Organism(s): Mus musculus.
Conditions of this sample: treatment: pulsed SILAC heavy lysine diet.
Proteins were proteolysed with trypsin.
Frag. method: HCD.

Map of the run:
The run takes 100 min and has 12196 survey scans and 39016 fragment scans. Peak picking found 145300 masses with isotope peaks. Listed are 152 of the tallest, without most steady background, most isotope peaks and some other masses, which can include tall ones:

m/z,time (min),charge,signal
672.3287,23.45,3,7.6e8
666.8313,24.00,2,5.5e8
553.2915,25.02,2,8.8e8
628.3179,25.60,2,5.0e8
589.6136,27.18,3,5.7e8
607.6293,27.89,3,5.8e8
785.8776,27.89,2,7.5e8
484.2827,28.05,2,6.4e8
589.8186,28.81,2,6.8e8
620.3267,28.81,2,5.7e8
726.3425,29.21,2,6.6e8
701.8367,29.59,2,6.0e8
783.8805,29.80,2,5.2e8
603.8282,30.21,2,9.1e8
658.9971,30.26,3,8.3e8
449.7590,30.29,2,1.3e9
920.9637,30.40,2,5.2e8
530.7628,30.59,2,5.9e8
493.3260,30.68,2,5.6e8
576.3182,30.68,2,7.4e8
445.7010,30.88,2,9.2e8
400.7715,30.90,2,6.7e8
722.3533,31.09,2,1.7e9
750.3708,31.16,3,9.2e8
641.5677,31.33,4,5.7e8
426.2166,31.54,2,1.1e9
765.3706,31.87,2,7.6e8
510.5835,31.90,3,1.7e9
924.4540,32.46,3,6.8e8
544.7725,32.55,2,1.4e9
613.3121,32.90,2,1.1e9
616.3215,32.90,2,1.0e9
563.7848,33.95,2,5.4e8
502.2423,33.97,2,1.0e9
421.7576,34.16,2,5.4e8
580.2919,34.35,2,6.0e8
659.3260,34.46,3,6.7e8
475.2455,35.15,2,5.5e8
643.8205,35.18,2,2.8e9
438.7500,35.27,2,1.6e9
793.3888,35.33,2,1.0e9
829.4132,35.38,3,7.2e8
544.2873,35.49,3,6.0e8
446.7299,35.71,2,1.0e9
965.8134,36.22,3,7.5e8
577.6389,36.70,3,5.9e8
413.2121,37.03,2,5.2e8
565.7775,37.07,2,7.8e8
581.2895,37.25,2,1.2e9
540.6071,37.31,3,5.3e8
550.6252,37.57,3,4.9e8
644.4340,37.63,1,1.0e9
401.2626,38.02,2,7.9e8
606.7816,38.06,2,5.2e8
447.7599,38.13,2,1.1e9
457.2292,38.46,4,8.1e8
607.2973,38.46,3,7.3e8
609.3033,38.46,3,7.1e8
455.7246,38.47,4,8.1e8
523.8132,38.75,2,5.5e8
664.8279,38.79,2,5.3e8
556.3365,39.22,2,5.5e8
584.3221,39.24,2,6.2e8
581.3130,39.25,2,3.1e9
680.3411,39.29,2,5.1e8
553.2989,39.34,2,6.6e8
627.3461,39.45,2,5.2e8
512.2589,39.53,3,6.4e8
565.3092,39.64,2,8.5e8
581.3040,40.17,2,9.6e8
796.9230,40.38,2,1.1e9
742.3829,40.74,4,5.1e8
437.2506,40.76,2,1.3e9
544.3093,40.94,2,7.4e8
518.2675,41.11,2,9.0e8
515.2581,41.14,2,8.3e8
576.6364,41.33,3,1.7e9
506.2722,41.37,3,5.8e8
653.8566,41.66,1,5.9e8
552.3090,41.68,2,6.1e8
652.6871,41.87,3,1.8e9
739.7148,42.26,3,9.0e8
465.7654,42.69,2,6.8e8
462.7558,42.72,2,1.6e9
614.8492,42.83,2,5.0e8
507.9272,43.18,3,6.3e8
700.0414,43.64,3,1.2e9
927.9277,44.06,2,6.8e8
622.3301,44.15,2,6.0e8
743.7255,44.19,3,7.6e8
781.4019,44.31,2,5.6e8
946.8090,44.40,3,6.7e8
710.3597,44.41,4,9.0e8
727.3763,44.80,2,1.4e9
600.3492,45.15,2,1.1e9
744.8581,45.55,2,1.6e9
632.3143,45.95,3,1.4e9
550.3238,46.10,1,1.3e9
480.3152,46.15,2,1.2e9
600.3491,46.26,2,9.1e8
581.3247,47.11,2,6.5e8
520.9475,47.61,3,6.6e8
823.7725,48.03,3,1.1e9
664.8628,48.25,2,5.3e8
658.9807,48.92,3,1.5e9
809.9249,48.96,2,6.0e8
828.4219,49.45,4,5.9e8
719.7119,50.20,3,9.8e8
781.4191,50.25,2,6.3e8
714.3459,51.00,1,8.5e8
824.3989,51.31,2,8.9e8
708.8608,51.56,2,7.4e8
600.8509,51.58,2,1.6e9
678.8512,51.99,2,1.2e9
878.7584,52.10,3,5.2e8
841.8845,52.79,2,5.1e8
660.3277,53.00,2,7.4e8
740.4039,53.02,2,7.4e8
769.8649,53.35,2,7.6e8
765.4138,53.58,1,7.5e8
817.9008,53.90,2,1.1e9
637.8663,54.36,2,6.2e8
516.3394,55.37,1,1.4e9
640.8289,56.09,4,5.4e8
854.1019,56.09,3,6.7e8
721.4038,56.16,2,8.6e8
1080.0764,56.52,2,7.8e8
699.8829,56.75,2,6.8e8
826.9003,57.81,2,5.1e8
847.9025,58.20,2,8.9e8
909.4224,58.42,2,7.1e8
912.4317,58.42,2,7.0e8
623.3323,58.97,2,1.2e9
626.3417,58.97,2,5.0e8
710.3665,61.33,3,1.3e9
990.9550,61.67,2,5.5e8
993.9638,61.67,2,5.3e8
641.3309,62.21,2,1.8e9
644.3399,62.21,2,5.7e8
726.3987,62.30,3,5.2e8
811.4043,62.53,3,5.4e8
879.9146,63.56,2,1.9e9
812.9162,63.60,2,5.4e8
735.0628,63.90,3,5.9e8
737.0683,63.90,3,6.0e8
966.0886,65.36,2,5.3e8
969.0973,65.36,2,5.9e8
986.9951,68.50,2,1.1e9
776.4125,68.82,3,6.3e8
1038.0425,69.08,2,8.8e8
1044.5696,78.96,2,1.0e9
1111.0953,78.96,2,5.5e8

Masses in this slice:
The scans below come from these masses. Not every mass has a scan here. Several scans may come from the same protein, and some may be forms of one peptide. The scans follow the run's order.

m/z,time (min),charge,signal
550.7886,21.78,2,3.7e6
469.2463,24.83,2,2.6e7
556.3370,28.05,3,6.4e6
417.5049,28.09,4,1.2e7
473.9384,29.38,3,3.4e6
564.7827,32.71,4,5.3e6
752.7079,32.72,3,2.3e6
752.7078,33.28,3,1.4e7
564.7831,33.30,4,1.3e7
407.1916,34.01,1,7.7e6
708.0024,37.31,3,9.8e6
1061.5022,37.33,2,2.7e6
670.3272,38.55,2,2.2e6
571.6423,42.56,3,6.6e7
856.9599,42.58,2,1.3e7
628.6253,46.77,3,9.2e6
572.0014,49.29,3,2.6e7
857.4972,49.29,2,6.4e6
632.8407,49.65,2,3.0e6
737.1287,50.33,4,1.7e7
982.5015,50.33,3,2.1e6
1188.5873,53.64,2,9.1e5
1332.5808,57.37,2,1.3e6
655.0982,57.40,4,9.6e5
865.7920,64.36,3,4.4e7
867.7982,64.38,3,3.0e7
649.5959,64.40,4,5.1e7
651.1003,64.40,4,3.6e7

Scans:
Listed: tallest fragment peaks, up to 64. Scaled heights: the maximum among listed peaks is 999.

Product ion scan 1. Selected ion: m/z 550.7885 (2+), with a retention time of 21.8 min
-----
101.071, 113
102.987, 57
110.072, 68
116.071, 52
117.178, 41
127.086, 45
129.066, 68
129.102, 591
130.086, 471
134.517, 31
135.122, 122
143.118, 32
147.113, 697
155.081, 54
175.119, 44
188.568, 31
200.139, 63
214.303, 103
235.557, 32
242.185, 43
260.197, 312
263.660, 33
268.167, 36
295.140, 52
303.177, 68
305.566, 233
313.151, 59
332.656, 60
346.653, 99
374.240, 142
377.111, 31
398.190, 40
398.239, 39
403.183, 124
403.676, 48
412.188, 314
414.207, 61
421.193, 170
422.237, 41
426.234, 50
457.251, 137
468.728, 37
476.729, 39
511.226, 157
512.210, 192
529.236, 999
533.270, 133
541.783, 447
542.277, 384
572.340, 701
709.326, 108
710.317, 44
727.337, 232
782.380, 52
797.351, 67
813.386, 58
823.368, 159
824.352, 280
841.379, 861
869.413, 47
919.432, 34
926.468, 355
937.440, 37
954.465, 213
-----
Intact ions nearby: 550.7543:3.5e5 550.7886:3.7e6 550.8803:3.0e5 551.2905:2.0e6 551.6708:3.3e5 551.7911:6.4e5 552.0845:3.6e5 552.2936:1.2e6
Ranked matches:
1. QERDPTNIK | 0.99
From: Glyceraldehyde-3-phosphate dehydrogenase (Gapdh, P16858)
Peak identities:
* 529.236 = b4
* 841.379 = b7
* 572.340 = y5
* 147.113 = y1
* 129.102 = y1-H2O
* 130.086 = y1-NH3
* 541.783 = parent-H2O++
* 542.277 = parent-NH3++
* 926.468 = a8
* 412.188 = b7-H2O++
* 260.197 = y2
* 824.352 = b7-NH3
* 727.337 = b6
* 954.465 = b8
* 512.210 = b4-NH3
* 421.193 = b7++
* 823.368 = b7-H2O
* 511.226 = b4-H2O
* 374.240 = y3
* 101.071 = a1
* 709.326 = b6-H2O
* 414.207 = b3
* 313.151 = internal-PTN
* 813.386 = a7
* 295.140 = internal-PTN-H2O
* 426.234 = internal-PTNI
* 242.185 = y2-H2O
* 422.237 = y7++
* 937.440 = b8-NH3
* 468.728 = b8-H2O++

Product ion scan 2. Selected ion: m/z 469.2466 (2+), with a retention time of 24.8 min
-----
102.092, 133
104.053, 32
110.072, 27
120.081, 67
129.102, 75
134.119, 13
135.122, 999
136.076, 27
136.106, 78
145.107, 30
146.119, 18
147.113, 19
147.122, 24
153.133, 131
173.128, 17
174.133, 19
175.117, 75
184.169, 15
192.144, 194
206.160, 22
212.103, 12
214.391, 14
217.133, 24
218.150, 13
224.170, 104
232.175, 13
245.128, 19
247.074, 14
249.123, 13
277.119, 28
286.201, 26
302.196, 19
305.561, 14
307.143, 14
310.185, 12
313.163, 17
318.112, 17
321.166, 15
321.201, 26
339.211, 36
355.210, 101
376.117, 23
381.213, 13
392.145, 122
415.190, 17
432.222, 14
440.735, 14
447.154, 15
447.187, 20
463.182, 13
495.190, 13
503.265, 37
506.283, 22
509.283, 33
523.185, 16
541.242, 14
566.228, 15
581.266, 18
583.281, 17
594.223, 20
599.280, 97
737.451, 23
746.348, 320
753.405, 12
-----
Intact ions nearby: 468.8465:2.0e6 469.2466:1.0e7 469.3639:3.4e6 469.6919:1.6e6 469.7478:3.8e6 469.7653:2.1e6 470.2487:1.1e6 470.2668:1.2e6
Ranked matches:
1. GK[+6.0201]FEDMAK[+6.0201] | 0.99
From: High mobility group protein B1 (Hmgb1, P63158)
Peak identities:
* 135.122 = y1-H2O
* 746.348 = y6
* 192.144 = b2
* 153.133 = y1
* 392.145 = internal-FED
* 224.170 = y2
* 355.210 = y3
* 599.280 = y5
* 136.106 = y1-NH3
* 175.117 = b2-NH3
* 120.081 = immonium F
* 339.211 = b3
* 104.053 = immonium M
* 321.201 = b3-H2O
* 376.117 = internal-EDM
* 206.160 = y2-H2O
* 174.133 = b2-H2O
* 581.266 = y5-H2O
* 318.112 = internal-DMA
* 583.281 = b5
* 523.185 = internal-FEDM
* 447.154 = internal-EDMA
* 440.735 = y7++
* 432.222 = y7-NH3++

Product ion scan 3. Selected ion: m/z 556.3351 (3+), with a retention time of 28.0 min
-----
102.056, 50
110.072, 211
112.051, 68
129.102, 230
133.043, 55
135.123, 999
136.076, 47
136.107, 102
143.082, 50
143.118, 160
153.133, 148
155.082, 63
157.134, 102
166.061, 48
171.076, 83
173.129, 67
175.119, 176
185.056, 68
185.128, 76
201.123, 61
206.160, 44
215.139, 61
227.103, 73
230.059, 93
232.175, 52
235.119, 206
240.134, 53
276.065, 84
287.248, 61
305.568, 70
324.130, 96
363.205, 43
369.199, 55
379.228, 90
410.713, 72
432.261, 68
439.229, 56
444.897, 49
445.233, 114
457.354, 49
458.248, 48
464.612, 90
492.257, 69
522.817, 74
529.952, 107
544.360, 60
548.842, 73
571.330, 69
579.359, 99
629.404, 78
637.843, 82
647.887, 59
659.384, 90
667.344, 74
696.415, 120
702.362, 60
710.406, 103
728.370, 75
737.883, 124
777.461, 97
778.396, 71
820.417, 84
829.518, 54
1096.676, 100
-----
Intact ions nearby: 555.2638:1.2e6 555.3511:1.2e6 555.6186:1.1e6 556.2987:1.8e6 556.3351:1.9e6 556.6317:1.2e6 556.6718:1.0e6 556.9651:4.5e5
Ranked matches:
1. IK[+6.0201]GEHPGLSIGDVAK[+6.0201]K[+6.0201] | 0.99
From: High mobility group protein B1 (Hmgb1, P63158)
Peak identities:
* 135.123 = y1-H2O
* 110.072 = immonium H
* 153.133 = y1
* 710.406 = y14++
* 136.107 = y1-NH3
* 1096.676 = y11
* 777.461 = y15++
* 629.404 = y6
* 548.842 = y11++
* 571.330 = b5
* 287.248 = y2
* 829.518 = y8
* 102.056 = immonium E
* 457.354 = y4
* 363.205 = b7++

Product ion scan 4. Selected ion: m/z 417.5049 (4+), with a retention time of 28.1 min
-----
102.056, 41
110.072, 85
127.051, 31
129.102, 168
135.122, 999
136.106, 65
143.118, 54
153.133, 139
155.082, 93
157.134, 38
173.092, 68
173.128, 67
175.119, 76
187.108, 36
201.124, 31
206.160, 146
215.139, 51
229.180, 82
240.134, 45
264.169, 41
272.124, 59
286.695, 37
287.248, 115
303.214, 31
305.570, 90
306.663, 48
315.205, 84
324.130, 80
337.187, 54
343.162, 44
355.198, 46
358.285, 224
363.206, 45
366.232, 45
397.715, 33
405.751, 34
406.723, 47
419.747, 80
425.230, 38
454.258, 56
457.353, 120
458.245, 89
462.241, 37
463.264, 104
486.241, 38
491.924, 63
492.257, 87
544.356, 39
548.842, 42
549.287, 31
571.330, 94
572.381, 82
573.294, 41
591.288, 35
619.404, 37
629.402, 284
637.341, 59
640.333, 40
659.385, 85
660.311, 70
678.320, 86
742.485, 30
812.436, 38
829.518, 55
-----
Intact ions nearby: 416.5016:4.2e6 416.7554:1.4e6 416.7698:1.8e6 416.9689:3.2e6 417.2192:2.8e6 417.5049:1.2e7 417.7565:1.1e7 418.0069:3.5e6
The same neutral mass as scan 3, in a different charge state and at about the same time. Shared peaks include scan 3's b5, b7++, y1, y2, y4, y6, y8 and y11++.
Ranked matches:
1. IK[+6.0201]GEHPGLSIGDVAK[+6.0201]K[+6.0201] | 0.99
From: High mobility group protein B1 (Hmgb1, P63158)
Peak identities:
* 135.122 = y1-H2O
* 629.402 = y6
* 358.285 = y3
* 153.133 = y1
* 457.353 = y4
* 287.248 = y2
* 463.264 = b9++
* 571.330 = b5
* 458.245 = internal-K[+6.0201]GEH
* 110.072 = immonium H
* 315.205 = y6++
* 572.381 = y5
* 229.180 = y4++
* 324.130 = internal-GEH
* 419.747 = b8++
* 136.106 = y1-NH3
* 272.124 = internal-GDV
* 454.258 = b9-H2O++
* 829.518 = y8
* 355.198 = internal-PGLS
* 366.232 = y11+++
* 363.206 = b7++
* 343.162 = internal-GDVA
* 548.842 = y11++
* 102.056 = immonium E
* 286.695 = y5++
* 742.485 = y7

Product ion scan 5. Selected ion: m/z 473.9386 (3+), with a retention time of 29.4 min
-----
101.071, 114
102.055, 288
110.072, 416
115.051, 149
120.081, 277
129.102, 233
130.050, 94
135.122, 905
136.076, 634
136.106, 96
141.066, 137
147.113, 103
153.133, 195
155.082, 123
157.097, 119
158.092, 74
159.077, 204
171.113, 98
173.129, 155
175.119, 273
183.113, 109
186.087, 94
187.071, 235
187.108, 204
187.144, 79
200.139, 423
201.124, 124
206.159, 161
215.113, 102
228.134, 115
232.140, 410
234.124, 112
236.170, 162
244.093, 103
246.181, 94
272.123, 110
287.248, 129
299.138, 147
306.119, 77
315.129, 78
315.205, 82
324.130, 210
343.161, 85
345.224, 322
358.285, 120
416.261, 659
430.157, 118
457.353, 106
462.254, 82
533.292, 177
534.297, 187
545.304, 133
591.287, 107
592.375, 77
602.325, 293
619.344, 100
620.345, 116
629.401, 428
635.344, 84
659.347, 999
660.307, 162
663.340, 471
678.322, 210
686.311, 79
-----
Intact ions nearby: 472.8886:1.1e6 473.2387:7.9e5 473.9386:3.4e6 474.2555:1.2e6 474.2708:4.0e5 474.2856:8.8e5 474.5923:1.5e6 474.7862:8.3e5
Relative to scan 3, this peptide measures about 247.19 Da lighter. Shared peaks include scan 3's y1, y2, y4 and y6.
Ranked matches:
1. GEHPGLSIGDVAK[+6.0201]K[+6.0201] | 0.99
From: High mobility group protein B1 (Hmgb1, P63158)
Peak identities:
* 135.122 = y1-H2O
* 629.401 = y6
* 110.072 = immonium H
* 102.055 = immonium E
* 187.071 = b2
* 324.130 = b3
* 678.322 = b7
* 159.077 = a2
* 153.133 = y1
* 660.307 = b7-H2O
* 287.248 = y2
* 358.285 = y3
* 272.123 = internal-GDV
* 591.287 = b6
* 457.353 = y4
* 136.106 = y1-NH3
* 343.161 = internal-GDVA
* 315.205 = y6++
* 306.119 = b3-H2O

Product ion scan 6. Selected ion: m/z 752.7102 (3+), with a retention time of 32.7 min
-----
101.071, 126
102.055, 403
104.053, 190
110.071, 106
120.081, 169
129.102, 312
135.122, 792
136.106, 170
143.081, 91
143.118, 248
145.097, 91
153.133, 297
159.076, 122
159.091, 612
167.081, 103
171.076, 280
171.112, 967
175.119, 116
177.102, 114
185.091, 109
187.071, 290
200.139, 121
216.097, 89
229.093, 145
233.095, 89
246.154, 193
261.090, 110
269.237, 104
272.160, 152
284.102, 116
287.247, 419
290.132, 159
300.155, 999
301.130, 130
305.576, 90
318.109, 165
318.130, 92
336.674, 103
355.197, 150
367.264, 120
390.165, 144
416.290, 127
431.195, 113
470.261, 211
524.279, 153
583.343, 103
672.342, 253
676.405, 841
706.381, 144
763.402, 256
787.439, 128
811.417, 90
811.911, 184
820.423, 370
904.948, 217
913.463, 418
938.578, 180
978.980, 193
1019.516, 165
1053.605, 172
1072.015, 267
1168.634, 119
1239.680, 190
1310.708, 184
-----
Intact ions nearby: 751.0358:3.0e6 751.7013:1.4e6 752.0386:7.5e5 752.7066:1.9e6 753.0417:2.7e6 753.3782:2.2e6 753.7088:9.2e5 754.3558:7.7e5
Ranked matches:
1. LGEMWNNTAADDK[+6.0201]QPYEK[+6.0201]K[+6.0201] | 0.99
From: High mobility group protein B1 (Hmgb1, P63158)
Peak identities:
* 300.155 = b3
* 171.112 = b2
* 676.405 = y5
* 135.122 = y1-H2O
* 159.091 = immonium W
* 287.247 = y2
* 913.463 = y15++
* 102.055 = immonium E
* 820.423 = y14++
* 153.133 = y1
* 187.071 = internal-GE
* 1072.015 = y18++
* 763.402 = y13++
* 143.118 = a2
* 904.948 = y15-NH3++
* 978.980 = y16++
* 104.053 = immonium M
* 1239.680 = y10
* 1310.708 = y11
* 811.911 = y14-NH3++
* 938.578 = y7
* 1053.605 = y8
* 136.106 = y1-NH3
* 318.109 = internal-GEM
* 524.279 = internal-PYEK[+6.0201]
* 272.160 = a3
* 229.093 = internal-NN
* 390.165 = internal-PYE
* 706.381 = y12++
* 301.130 = internal-WN
* 787.439 = y6-NH3
* 416.290 = y3
* 101.071 = immonium Q
* 159.076 = internal-GE-CO
* 1168.634 = y9
* 431.195 = b4
* 261.090 = internal-EM
* 269.237 = y2-H2O
* 143.081 = internal-AA
* 811.417 = y14-H2O++
* 233.095 = internal-EM-CO
* 216.097 = internal-NT

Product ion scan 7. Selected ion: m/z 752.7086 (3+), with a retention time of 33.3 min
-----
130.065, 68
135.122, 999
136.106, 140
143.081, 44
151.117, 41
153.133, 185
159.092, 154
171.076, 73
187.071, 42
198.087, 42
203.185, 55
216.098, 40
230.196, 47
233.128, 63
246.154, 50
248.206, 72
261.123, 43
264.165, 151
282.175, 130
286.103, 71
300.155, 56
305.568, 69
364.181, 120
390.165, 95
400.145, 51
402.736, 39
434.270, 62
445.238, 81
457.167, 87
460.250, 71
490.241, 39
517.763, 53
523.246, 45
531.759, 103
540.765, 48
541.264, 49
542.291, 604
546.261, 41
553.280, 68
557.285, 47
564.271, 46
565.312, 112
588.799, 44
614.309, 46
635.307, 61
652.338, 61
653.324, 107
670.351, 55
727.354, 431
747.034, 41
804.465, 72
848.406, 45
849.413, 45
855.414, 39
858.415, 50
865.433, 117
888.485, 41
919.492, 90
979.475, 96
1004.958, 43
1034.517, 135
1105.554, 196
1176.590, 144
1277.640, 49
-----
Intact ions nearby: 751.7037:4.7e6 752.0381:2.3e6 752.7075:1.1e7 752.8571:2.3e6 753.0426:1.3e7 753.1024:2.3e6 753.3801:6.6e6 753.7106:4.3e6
Ranked matches:
1. K[+6.0201]LGEMWNNTAADDK[+6.0201]QPYEK[+6.0201] | 0.99
From: High mobility group protein B1 (Hmgb1, P63158)
Peak identities:
* 135.122 = y1-H2O
* 542.291 = y4
* 1105.554 = y9
* 153.133 = y1
* 159.092 = immonium W
* 264.165 = y2-H2O
* 1176.590 = y10
* 136.106 = y1-NH3
* 1034.517 = y8
* 282.175 = y2
* 865.433 = b7
* 565.312 = b5
* 653.324 = y5-NH3
* 531.759 = b9-H2O++
* 979.475 = b8
* 390.165 = internal-PYE
* 919.492 = y7
* 445.238 = y3
* 804.465 = y6
* 248.206 = b2
* 460.250 = y7++
* 553.280 = y9++
* 233.128 = internal-PY-CO
* 434.270 = b4
* 652.338 = y5-H2O
* 300.155 = internal-LGE
* 670.351 = y5
* 517.763 = y8++
* 1277.640 = y11
* 541.264 = b9++ 13C
* 540.765 = b9++
* 230.196 = b2-H2O
* 849.413 = b7-NH3 13C
* 848.406 = b7-NH3
* 588.799 = y10++
* 143.081 = internal-AA
* 261.123 = internal-PY
* 1004.958 = y17++
* 187.071 = internal-GE
* 198.087 = internal-NT-H2O
* 747.034 = parent-NH3+++
* 216.098 = internal-NT
* 402.736 = y6++
* 490.241 = b8++

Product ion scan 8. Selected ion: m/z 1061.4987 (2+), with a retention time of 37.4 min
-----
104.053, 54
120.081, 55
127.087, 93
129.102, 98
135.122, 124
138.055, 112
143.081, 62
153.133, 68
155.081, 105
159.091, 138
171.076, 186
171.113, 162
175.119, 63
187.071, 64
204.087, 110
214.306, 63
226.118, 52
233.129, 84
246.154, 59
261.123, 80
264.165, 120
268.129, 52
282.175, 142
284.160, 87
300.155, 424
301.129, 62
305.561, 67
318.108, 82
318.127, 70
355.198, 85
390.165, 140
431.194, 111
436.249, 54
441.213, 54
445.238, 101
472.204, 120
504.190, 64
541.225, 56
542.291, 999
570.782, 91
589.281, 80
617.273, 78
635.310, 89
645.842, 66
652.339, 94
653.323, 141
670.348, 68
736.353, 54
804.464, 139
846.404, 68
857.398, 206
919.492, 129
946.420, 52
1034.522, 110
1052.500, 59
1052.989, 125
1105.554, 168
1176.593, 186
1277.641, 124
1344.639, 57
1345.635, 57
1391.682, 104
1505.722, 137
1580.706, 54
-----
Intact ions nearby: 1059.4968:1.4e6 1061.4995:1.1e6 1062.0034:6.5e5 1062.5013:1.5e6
Against scan 7, this peptide measures about 134.12 Da lighter. The peaks in common include that scan's y4, y5, y6, y7, y8, y9, y10 and y11. Moved by the same mass: that scan's b4 to 300.155 (b3 here), b5 to 431.194 (b4 here).
Ranked matches:
1. LGEMWNNTAADDK[+6.0201]QPYEK[+6.0201] | 0.99
From: High mobility group protein B1 (Hmgb1, P63158)
Peak identities:
* 542.291 = y4
* 300.155 = b3
* 1176.593 = y10
* 1105.554 = y9
* 171.113 = b2
* 282.175 = y2
* 653.323 = y5-NH3
* 390.165 = internal-PYE
* 804.464 = y6
* 159.091 = immonium W
* 1505.722 = y13
* 919.492 = y7
* 1052.989 = parent-NH3++
* 135.122 = y1-H2O
* 1277.641 = y11
* 264.165 = y2-H2O
* 431.194 = b4
* 1034.522 = y8
* 1391.682 = y12
* 445.238 = y3
* 652.339 = y5-H2O
* 233.129 = internal-PY-CO
* 261.123 = internal-PY
* 589.281 = a5
* 617.273 = b5
* 318.127 = internal-MW
* 846.404 = y14++
* 670.348 = y5
* 153.133 = y1
* 187.071 = internal-GE
* 504.190 = internal-GEMW
* 301.129 = internal-WN
* 143.081 = internal-AA
* 1052.500 = parent-H2O++
* 1580.706 = b14
* 104.053 = immonium M
* 226.118 = internal-QP

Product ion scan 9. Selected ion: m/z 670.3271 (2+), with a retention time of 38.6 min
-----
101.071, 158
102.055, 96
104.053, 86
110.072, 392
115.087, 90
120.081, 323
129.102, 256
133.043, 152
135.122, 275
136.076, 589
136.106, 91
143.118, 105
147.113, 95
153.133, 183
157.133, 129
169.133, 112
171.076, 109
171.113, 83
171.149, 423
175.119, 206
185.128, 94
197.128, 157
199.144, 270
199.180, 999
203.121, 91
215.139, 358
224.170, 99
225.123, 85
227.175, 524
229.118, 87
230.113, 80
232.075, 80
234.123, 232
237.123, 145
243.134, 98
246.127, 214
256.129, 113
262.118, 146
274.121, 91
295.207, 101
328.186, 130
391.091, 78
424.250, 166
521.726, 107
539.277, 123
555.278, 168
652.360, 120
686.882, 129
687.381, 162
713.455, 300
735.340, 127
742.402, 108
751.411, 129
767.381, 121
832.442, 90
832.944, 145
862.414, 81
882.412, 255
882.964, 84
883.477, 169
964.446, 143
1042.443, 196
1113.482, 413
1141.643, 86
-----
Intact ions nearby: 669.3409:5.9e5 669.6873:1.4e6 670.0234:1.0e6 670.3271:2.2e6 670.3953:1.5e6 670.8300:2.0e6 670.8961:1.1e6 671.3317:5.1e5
Ranked matches:
1. ILAC[+57.0215]DDLDEAAK[+6.0201] | 0.99
From: Succinate--CoA ligase [ADP-forming] subunit beta, mitochondrial (Sucla2, Q9Z2I9)
Peak identities:
* 199.180 = a2
* 227.175 = b2
* 1113.482 = y10
* 135.122 = y1-H2O
* 882.412 = y8
* 1042.443 = y9
* 153.133 = y1
* 424.250 = y4
* 133.043 = immonium C(cam)
* 539.277 = y5
* 767.381 = y7
* 652.360 = y6
* 521.726 = y9++
* 295.207 = y3
* 224.170 = y2
* 102.055 = immonium E
* 136.106 = y1-NH3
* 391.091 = internal-C[+57.0215]DD

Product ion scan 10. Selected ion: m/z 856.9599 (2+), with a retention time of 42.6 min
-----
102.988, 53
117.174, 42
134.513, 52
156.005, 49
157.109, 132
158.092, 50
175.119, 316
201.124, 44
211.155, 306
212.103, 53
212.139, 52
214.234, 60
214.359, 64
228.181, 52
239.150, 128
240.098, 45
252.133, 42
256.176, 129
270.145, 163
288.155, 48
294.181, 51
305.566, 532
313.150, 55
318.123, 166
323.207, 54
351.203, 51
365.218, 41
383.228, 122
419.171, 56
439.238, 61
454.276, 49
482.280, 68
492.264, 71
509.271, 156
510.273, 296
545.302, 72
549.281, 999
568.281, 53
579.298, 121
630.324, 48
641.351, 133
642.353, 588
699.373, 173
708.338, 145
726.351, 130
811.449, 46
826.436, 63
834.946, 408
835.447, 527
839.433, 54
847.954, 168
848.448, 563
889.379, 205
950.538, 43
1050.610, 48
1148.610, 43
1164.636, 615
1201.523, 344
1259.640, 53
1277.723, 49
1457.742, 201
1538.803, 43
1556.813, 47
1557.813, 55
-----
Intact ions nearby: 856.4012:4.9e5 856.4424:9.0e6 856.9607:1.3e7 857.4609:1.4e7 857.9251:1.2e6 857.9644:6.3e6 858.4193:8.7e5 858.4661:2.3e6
Ranked matches:
1. RVPTPNVSVVDLTC[+57.0215]R | 0.99
From: Glyceraldehyde-3-phosphate dehydrogenase (Gapdh, P16858) (or a close relative)
Peak identities:
* 549.281 = y4
* 1164.636 = b11
* 848.448 = parent-NH3++
* 175.119 = y1
* 1457.742 = y13
* 847.954 = parent-H2O++
* 318.123 = y2-NH3
* 509.271 = internal-PTPNV
* 157.109 = y1-H2O
* 256.176 = b2
* 239.150 = b2-NH3
* 419.171 = y3-NH3
* 313.150 = internal-TPN
* 1557.813 = y14 13C
* 1259.640 = y11
* 228.181 = a2
* 158.092 = y1-NH3
* 1277.723 = b12
* 454.276 = b4
* 630.324 = y11++
* 1556.813 = y14
* 1538.803 = b14
* 950.538 = b9

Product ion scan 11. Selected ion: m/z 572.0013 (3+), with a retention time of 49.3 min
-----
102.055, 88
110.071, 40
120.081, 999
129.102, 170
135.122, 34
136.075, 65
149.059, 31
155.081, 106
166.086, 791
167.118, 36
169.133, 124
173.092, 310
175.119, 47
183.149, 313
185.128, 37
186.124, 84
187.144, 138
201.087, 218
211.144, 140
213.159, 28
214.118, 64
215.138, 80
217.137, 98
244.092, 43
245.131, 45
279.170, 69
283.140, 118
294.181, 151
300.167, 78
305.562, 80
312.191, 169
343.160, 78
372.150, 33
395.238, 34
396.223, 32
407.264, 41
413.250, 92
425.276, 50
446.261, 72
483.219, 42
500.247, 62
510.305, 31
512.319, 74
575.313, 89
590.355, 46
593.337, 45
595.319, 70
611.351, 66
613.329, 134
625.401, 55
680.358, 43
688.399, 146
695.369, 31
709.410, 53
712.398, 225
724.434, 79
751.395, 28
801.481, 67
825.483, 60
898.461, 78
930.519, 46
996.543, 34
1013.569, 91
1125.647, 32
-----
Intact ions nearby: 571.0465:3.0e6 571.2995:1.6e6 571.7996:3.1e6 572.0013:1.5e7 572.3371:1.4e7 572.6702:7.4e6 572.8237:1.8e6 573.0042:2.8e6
Ranked matches:
1. AENGKLVINGKPITIF | 0.99
From: Glyceraldehyde-3-phosphate dehydrogenase (Gapdh, P16858)
Peak identities:
* 120.081 = immonium F
* 166.086 = y1
* 183.149 = internal-PI-CO
* 173.092 = a2
* 712.398 = b7
* 201.087 = b2
* 312.191 = internal-PIT
* 294.181 = internal-PIT-H2O
* 211.144 = internal-PI
* 187.144 = internal-IT-CO
* 613.329 = b6
* 413.250 = internal-NGKL
* 102.055 = immonium E
* 186.124 = internal-GK
* 215.138 = internal-IT
* 300.167 = internal-NGK
* 595.319 = b6-H2O
* 279.170 = y2
* 611.351 = b12++
* 500.247 = b5
* 825.483 = b8
* 709.410 = b14-H2O++
* 425.276 = internal-PITI
* 590.355 = y5
* 244.092 = internal-EN
* 483.219 = b5-NH3
* 996.543 = b10
* 372.150 = b4
* 695.369 = b7-NH3
* 213.159 = internal-LV

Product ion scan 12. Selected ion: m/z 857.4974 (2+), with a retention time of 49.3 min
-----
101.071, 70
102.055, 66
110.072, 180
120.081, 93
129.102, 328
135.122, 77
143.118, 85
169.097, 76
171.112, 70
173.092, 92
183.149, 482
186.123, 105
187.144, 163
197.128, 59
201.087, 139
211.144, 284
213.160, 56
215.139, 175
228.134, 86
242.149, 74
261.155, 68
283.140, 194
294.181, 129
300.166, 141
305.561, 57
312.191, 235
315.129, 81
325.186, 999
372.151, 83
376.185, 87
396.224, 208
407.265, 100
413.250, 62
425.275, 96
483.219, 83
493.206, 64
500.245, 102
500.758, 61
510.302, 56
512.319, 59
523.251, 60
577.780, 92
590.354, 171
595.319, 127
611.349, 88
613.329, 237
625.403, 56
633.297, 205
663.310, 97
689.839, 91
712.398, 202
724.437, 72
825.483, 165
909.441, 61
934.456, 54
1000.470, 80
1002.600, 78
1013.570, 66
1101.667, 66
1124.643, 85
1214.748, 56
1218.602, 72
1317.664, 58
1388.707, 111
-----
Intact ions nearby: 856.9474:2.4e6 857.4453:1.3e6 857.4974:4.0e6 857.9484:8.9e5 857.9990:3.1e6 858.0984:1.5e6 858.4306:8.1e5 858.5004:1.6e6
The same neutral mass as scan 11, in a different charge state and at about the same time. The peaks in common include that scan's b2, b4, b5, b6, b7, b8, b12++ and y5.
Ranked matches:
1. AENGKLVINGKPITIF | 0.99
From: Glyceraldehyde-3-phosphate dehydrogenase (Gapdh, P16858)
Peak identities:
* 613.329 = b6
* 312.191 = internal-PIT
* 712.398 = b7
* 590.354 = y5
* 825.483 = b8
* 300.166 = internal-NGK
* 201.087 = b2
* 294.181 = internal-PIT-H2O
* 595.319 = b6-H2O
* 500.245 = b5
* 425.275 = internal-PITI
* 120.081 = immonium F
* 173.092 = a2
* 611.349 = b12++
* 1124.643 = b11
* 372.151 = b4
* 483.219 = b5-NH3
* 315.129 = b3
* 1002.600 = y9
* 1101.667 = y10
* 102.055 = immonium E
* 413.250 = internal-NGKL
* 1214.748 = y11

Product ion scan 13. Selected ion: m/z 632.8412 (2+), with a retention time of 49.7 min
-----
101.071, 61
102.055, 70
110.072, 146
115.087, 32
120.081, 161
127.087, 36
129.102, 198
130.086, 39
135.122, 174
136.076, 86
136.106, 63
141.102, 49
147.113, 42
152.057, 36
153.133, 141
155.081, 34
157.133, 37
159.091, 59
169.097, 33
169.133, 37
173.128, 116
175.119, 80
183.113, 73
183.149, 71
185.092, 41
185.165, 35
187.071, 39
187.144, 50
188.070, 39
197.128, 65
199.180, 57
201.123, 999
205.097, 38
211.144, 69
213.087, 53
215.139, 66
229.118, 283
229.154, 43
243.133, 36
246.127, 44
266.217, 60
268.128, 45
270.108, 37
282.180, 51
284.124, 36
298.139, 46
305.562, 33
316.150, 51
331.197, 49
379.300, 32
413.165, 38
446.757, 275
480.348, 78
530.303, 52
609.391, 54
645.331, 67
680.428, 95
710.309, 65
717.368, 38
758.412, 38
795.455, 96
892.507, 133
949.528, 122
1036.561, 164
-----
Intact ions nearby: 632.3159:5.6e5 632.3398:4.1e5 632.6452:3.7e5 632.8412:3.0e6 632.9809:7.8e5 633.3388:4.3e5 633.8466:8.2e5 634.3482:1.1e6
Ranked matches:
1. DLSGPDAETLLK[+6.0201] | 0.99
From: Tyrosine-protein phosphatase non-receptor type 6 (Ptpn6, P29351)
Peak identities:
* 201.123 = a2
* 229.118 = b2
* 446.757 = y8++
* 135.122 = y1-H2O
* 1036.561 = y10
* 153.133 = y1
* 892.507 = y8
* 949.528 = y9
* 795.455 = y7
* 680.428 = y6
* 480.348 = y4
* 102.055 = immonium E
* 215.139 = internal-TL
* 197.128 = internal-TL-H2O
* 136.106 = y1-NH3
* 266.217 = y2
* 609.391 = y5
* 213.087 = internal-PD
* 316.150 = b3
* 187.144 = internal-TL-CO
* 298.139 = b3-H2O
* 185.092 = internal-PD-CO
* 187.071 = internal-DA
* 413.165 = internal-PDAE
* 270.108 = internal-GPD
* 284.124 = internal-PDA
* 127.087 = internal-GP-CO
* 155.081 = internal-GP
* 379.300 = y3

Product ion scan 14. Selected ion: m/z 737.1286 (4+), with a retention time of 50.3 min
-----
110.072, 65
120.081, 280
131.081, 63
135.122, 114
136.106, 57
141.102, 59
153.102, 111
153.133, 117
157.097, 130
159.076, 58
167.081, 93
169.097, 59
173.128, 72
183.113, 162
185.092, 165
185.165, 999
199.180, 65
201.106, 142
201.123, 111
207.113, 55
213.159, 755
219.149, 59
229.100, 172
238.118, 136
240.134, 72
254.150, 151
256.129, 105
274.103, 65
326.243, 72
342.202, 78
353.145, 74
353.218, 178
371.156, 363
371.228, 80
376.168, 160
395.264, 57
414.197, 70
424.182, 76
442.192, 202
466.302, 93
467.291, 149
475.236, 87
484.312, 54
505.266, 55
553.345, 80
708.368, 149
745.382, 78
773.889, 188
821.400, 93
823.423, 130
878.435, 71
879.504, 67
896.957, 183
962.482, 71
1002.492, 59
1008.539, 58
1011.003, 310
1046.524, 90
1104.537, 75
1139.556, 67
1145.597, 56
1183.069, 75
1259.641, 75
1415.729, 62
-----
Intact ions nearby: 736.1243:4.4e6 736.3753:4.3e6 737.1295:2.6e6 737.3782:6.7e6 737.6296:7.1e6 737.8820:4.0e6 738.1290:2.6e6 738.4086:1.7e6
Ranked matches:
1. VIISAPSADAPMFVMGVNHEK[+6.0201]YDNSLK[+6.0201] | 0.99
From: Glyceraldehyde-3-phosphate dehydrogenase (Gapdh, P16858)
Peak identities:
* 185.165 = a2
* 213.159 = b2
* 371.156 = internal-PSAD
* 1011.003 = y17++
* 120.081 = immonium F
* 442.192 = internal-PSADA
* 773.889 = y13++
* 896.957 = y15++
* 229.100 = internal-PM
* 185.092 = internal-PS
* 183.113 = internal-IS-H2O
* 376.168 = internal-PMF
* 467.291 = y4
* 708.368 = y12++
* 201.106 = internal-PM-CO
* 238.118 = internal-SAP-H2O
* 157.097 = internal-GV
* 823.423 = y14++
* 153.133 = y1
* 135.122 = y1-H2O
* 201.123 = internal-IS
* 256.129 = internal-SAP
* 821.400 = y22+++
* 167.081 = internal-PS-H2O
* 466.302 = b5-H2O
* 1046.524 = y18++
* 475.236 = internal-PMFV
* 745.382 = y6
* 1259.641 = y10
* 1183.069 = y21++
* 173.128 = internal-IS-CO
* 326.243 = b3
* 962.482 = y16++
* 1139.556 = y20++
* 879.504 = y7
* 274.103 = internal-SAD
* 110.072 = immonium H
* 131.081 = internal-SA-CO
* 1415.729 = y12
* 169.097 = internal-AP
* 141.102 = internal-AP-CO
* 1002.492 = y17-NH3++
* 159.076 = internal-SA
* 1008.539 = y8
* 136.106 = y1-NH3
* 395.264 = b4-H2O
* 1145.597 = y9
* 484.312 = b5

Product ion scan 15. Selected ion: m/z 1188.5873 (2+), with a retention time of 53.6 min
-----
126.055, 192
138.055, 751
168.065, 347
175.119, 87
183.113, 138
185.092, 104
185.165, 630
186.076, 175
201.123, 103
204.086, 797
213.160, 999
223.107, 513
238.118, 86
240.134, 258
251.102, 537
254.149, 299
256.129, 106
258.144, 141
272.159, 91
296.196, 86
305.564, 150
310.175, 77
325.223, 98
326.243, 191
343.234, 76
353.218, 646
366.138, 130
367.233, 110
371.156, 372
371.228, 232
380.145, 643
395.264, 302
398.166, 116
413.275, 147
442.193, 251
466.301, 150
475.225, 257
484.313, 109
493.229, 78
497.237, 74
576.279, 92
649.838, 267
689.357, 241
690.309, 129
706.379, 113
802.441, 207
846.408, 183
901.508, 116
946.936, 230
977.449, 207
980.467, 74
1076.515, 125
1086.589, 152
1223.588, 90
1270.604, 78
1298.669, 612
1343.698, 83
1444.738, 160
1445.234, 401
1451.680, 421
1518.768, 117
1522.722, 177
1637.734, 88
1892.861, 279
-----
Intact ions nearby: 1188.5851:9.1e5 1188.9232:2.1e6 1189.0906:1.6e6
Compared with scan 14, this peptide measures about 569.33 Da lighter. The peaks in common include that scan's b2, b3 and b5. Shifted by that mass: that scan's y7 to 310.175 (y2 here), y9 to 576.279 (y4 here), y12 to 846.408 (y7 here).
Ranked matches:
1. VIISAPSADAPMFVMGVNHEKY | 0.99
From: Glyceraldehyde-3-phosphate dehydrogenase (Gapdh, P16858)
Peak identities:
* 213.160 = b2
* 185.165 = a2
* 1451.680 = y12
* 371.156 = internal-PSAD
* 395.264 = b4-H2O
* 254.149 = internal-ISA-H2O
* 1892.861 = y17
* 442.193 = internal-PSADA
* 946.936 = y17++
* 977.449 = y8
* 326.243 = b3
* 846.408 = y7
* 1522.722 = y13
* 466.301 = b5-H2O
* 413.275 = b4
* 1076.515 = y9
* 484.313 = b5
* 256.129 = internal-SAP
* 576.279 = y4
* 272.159 = internal-ISA
* 1223.588 = y10
* 1637.734 = y14
* 238.118 = internal-SAP-H2O
* 310.175 = y2

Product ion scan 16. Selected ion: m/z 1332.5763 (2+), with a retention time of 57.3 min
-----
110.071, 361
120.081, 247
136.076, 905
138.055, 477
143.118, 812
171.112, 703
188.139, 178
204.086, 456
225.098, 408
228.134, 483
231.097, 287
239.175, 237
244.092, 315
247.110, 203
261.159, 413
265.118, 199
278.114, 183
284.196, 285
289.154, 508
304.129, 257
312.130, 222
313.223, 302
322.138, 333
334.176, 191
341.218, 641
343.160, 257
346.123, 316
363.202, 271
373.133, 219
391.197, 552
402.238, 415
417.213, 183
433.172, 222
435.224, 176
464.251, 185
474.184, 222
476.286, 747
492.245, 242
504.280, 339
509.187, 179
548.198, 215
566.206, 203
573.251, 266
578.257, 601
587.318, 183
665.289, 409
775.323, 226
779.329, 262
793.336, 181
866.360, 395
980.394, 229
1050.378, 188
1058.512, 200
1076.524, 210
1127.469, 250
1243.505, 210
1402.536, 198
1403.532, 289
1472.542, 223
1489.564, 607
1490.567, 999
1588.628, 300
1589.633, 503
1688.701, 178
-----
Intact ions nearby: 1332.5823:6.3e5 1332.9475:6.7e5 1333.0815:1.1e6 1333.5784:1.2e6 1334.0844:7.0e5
Ranked matches:
1. GILGYTEDQVVSC[+57.0215]DFNSNSHSSTF | 0.99
From: Glyceraldehyde-3-phosphate dehydrogenase (Gapdh, P16858)
Peak identities:
* 1490.567 = y13 13C
* 136.076 = immonium Y
* 143.118 = a2
* 476.286 = a5
* 171.112 = b2
* 341.218 = b4
* 1489.564 = y13
* 578.257 = y5
* 1589.633 = y14 13C
* 665.289 = y6
* 866.360 = y8
* 110.071 = immonium H
* 504.280 = b5
* 322.138 = internal-GYT
* 346.123 = internal-TED
* 313.223 = a4
* 1588.628 = y14
* 1403.532 = y12 13C
* 284.196 = b3
* 779.329 = y7
* 304.129 = internal-GYT-H2O
* 343.160 = internal-DQV
* 1127.469 = y10
* 120.081 = immonium F
* 1472.542 = y13-NH3
* 312.130 = internal-SHS
* 474.184 = internal-TEDQ
* 373.133 = internal-EDQ
* 1076.524 = b10
* 1058.512 = b10-H2O
* 1402.536 = y12
* 334.176 = internal-LGY
* 587.318 = b6-H2O
* 509.187 = internal-YTED
* 435.224 = internal-LGYT

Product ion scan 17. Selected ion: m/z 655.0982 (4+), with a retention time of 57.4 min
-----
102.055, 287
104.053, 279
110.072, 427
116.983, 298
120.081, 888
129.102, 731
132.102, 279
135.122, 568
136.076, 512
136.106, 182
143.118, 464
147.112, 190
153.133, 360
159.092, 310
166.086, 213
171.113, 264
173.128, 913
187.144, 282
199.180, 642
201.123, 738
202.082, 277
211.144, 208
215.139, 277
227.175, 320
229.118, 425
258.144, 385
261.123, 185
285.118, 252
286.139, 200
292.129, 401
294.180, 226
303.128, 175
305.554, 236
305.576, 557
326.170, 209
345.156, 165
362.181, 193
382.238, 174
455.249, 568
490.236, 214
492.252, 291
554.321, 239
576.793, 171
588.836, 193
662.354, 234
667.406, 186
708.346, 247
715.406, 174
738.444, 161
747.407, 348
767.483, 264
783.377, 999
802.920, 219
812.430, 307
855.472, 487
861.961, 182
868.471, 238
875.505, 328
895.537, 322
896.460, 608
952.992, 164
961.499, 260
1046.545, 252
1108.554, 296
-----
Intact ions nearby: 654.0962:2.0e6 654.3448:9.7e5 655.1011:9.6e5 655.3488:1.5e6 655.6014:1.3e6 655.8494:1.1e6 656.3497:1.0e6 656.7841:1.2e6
Ranked matches:
1. VIHDNFGIVEGLM[+15.9949]TTVHAITATQK[+6.0201] | 0.90
From: Glyceraldehyde-3-phosphate dehydrogenase (Gapdh, P16858)
Peak identities:
* 783.377 = b7
* 120.081 = immonium F
* 896.460 = b8
* 135.122 = y1-H2O
* 110.072 = immonium H
* 153.133 = y1
* 747.407 = y14++
* 875.505 = y8
* 102.055 = immonium E
* 104.053 = immonium M
* 708.346 = b6-H2O
* 554.321 = y5
* 868.471 = a8
* 662.354 = y12++
* 802.920 = y15-H2O++
* 286.139 = internal-VEG
* 588.836 = y11++
* 667.406 = y6
* 136.106 = y1-NH3
* 715.406 = y14-CH4SO++
* 382.238 = y3
* 738.444 = y7

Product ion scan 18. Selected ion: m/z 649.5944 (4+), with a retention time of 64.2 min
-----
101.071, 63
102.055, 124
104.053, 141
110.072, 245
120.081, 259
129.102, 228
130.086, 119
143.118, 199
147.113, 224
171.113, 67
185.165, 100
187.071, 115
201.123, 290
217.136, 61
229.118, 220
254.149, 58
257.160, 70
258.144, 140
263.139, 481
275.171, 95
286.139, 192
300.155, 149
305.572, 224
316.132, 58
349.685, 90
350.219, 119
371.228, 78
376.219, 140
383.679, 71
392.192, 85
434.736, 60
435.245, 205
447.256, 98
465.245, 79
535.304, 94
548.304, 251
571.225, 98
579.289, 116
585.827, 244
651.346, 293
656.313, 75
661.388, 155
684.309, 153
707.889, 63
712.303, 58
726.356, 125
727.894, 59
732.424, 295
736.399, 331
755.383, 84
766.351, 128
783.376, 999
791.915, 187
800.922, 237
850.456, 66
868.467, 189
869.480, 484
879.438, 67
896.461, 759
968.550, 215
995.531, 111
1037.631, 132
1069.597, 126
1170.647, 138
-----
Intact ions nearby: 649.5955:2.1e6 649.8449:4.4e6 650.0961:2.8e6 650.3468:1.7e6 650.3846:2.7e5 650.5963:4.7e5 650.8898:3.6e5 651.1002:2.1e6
Compared with scan 17, the neutral mass is about 22.02 Da lighter. The peaks in common include scan 17's b7 and b8. Shifted by that mass, divided by the ion's charge: scan 17's y12++ to 651.346, y14++ to 736.399.
Ranked matches:
1. VIHDNFGIVEGLMTTVHAITATQK | 0.99
From: Glyceraldehyde-3-phosphate dehydrogenase (Gapdh, P16858)
Peak identities:
* 783.376 = b7
* 896.461 = b8
* 869.480 = y8
* 736.399 = y14++
* 732.424 = y7
* 651.346 = y12++
* 201.123 = internal-TV
* 120.081 = immonium F
* 548.304 = y5
* 110.072 = immonium H
* 585.827 = y11++
* 800.922 = y15++
* 129.102 = y1-H2O
* 147.113 = y1
* 229.118 = internal-VE
* 968.550 = y9
* 435.245 = y8++
* 143.118 = internal-GI-CO
* 286.139 = internal-VEG
* 868.467 = a8
* 791.915 = y15-H2O++
* 661.388 = y6
* 300.155 = internal-EGL
* 104.053 = immonium M
* 258.144 = y2-NH3
* 376.219 = y3
* 1170.647 = y11
* 766.351 = b7-NH3
* 1069.597 = y10
* 726.356 = b6
* 102.055 = immonium E
* 130.086 = y1-NH3
* 350.219 = b3
* 579.289 = b5
* 187.071 = internal-EG
* 995.531 = b9
* 185.165 = a2
* 447.256 = y4
* 275.171 = y2
* 535.304 = y10++
* 392.192 = b7++
* 755.383 = a7
* 465.245 = b4
* 383.679 = b7-NH3++
* 257.160 = y2-H2O
* 171.113 = internal-GI
* 879.438 = b8-NH3
* 850.456 = y16++
* 101.071 = immonium Q
* 707.889 = y13++

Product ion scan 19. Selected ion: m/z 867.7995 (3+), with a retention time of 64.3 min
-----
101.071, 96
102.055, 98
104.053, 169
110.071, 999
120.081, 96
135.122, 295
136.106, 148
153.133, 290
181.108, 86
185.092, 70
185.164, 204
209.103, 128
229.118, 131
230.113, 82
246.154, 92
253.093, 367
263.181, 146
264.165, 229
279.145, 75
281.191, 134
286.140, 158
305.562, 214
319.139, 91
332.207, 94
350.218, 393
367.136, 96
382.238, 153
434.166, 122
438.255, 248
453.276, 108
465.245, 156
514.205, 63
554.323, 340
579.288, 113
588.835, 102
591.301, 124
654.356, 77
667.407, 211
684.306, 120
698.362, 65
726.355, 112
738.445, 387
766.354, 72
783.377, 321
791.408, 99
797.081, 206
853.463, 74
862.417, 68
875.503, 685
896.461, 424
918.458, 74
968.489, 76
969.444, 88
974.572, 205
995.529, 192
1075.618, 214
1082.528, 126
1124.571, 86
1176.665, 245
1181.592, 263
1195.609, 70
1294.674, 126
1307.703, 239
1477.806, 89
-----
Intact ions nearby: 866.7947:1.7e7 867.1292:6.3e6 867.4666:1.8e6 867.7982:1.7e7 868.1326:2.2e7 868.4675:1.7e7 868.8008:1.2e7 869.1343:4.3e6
Compared with scan 18, the neutral mass is about 6.03 Da heavier. The peaks in common include scan 18's b3, b4, b5, b6, b7, b8 and b9. Shifted by that mass: scan 18's y2 to 281.191, y3 to 382.238, y4 to 453.276, y5 to 554.323, y6 to 667.407.
Ranked matches:
1. VIHDNFGIVEGLMTTVHAITATQK[+6.0201] | 0.99
From: Glyceraldehyde-3-phosphate dehydrogenase (Gapdh, P16858)
Peak identities:
* 110.071 = immonium H
* 875.503 = y8
* 896.461 = b8
* 350.218 = b3
* 738.445 = y7
* 253.093 = internal-HD
* 554.323 = y5
* 783.377 = b7
* 135.122 = y1-H2O
* 153.133 = y1
* 1181.592 = b11
* 438.255 = y8++
* 1176.665 = y11
* 1307.703 = y12
* 264.165 = y2-NH3
* 1075.618 = y10
* 667.407 = y6
* 797.081 = y22+++
* 974.572 = y9
* 185.164 = a2
* 995.529 = b9
* 104.053 = immonium M
* 286.140 = internal-VEG
* 465.245 = b4
* 382.238 = y3
* 136.106 = y1-NH3
* 263.181 = y2-H2O
* 281.191 = y2
* 229.118 = internal-VE
* 209.103 = internal-HA
* 1294.674 = b12
* 591.301 = b11++
* 434.166 = internal-DNFG
* 579.288 = b5
* 726.355 = b6
* 453.276 = y4
* 588.835 = y11++
* 102.055 = immonium E
* 101.071 = immonium Q
* 120.081 = immonium F
* 367.136 = internal-HDN
* 332.207 = b3-H2O
* 319.139 = internal-NFG
* 1477.806 = y14
* 181.108 = internal-HA-CO
* 1124.571 = b10
* 230.113 = internal-TQ
* 654.356 = y12++
* 853.463 = y16++
* 766.354 = b7-NH3
* 698.362 = a6
* 514.205 = internal-HDNF

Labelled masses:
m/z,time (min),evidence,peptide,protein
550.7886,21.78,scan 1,QERDPTNIK,Gapdh
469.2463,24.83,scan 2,GK[+6.0201]FEDMAK[+6.0201],Hmgb1
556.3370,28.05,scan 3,IK[+6.0201]GEHPGLSIGDVAK[+6.0201]K[+6.0201],Hmgb1
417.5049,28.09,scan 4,IK[+6.0201]GEHPGLSIGDVAK[+6.0201]K[+6.0201],Hmgb1
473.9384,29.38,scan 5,GEHPGLSIGDVAK[+6.0201]K[+6.0201],Hmgb1
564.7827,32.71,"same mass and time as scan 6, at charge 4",LGEMWNNTAADDK[+6.0201]QPYEK[+6.0201]K[+6.0201],Hmgb1
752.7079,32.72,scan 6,LGEMWNNTAADDK[+6.0201]QPYEK[+6.0201]K[+6.0201],Hmgb1
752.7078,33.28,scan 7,K[+6.0201]LGEMWNNTAADDK[+6.0201]QPYEK[+6.0201],Hmgb1
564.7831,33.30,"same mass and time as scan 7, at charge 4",K[+6.0201]LGEMWNNTAADDK[+6.0201]QPYEK[+6.0201],Hmgb1
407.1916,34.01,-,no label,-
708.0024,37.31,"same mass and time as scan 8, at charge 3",LGEMWNNTAADDK[+6.0201]QPYEK[+6.0201],Hmgb1
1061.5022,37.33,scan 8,LGEMWNNTAADDK[+6.0201]QPYEK[+6.0201],Hmgb1
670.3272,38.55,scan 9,ILAC[+57.0215]DDLDEAAK[+6.0201],Sucla2
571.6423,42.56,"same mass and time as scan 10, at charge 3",RVPTPNVSVVDLTC[+57.0215]R,Gapdh (or a close relative)
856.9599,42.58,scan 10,RVPTPNVSVVDLTC[+57.0215]R,Gapdh (or a close relative)
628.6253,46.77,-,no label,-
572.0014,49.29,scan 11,AENGKLVINGKPITIF,Gapdh
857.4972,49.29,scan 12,AENGKLVINGKPITIF,Gapdh
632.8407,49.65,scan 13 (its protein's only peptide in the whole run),DLSGPDAETLLK[+6.0201],Ptpn6 (rests on one peptide)
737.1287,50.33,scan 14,VIISAPSADAPMFVMGVNHEK[+6.0201]YDNSLK[+6.0201],Gapdh
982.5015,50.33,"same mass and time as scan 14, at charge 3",VIISAPSADAPMFVMGVNHEK[+6.0201]YDNSLK[+6.0201],Gapdh
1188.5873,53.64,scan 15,VIISAPSADAPMFVMGVNHEKY,Gapdh
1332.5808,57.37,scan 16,GILGYTEDQVVSC[+57.0215]DFNSNSHSSTF,Gapdh
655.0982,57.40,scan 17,VIHDNFGIVEGLM[+15.9949]TTVHAITATQK[+6.0201],Gapdh
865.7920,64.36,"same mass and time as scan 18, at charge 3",VIHDNFGIVEGLMTTVHAITATQK,Gapdh
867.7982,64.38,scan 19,VIHDNFGIVEGLMTTVHAITATQK[+6.0201],Gapdh
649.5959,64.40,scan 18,VIHDNFGIVEGLMTTVHAITATQK,Gapdh
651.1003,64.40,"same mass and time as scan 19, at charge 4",VIHDNFGIVEGLMTTVHAITATQK[+6.0201],Gapdh

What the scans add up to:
- Scans 1, 10, 11, 12, 14, 15, 16, 17, 18 and 19: 7 peptides of Glyceraldehyde-3-phosphate dehydrogenase (Gapdh, P16858). These scans cover residues 60-84, 117-143, 161-184, 232-246 and 270-293 of its 333 residues. 1 of the peptides could also come from a close relative.
- Scans 2, 3, 4, 5, 6, 7 and 8: 6 peptides of High mobility group protein B1 (Hmgb1, P63158). These scans cover residues 58-65 and 113-147 of its 215 residues.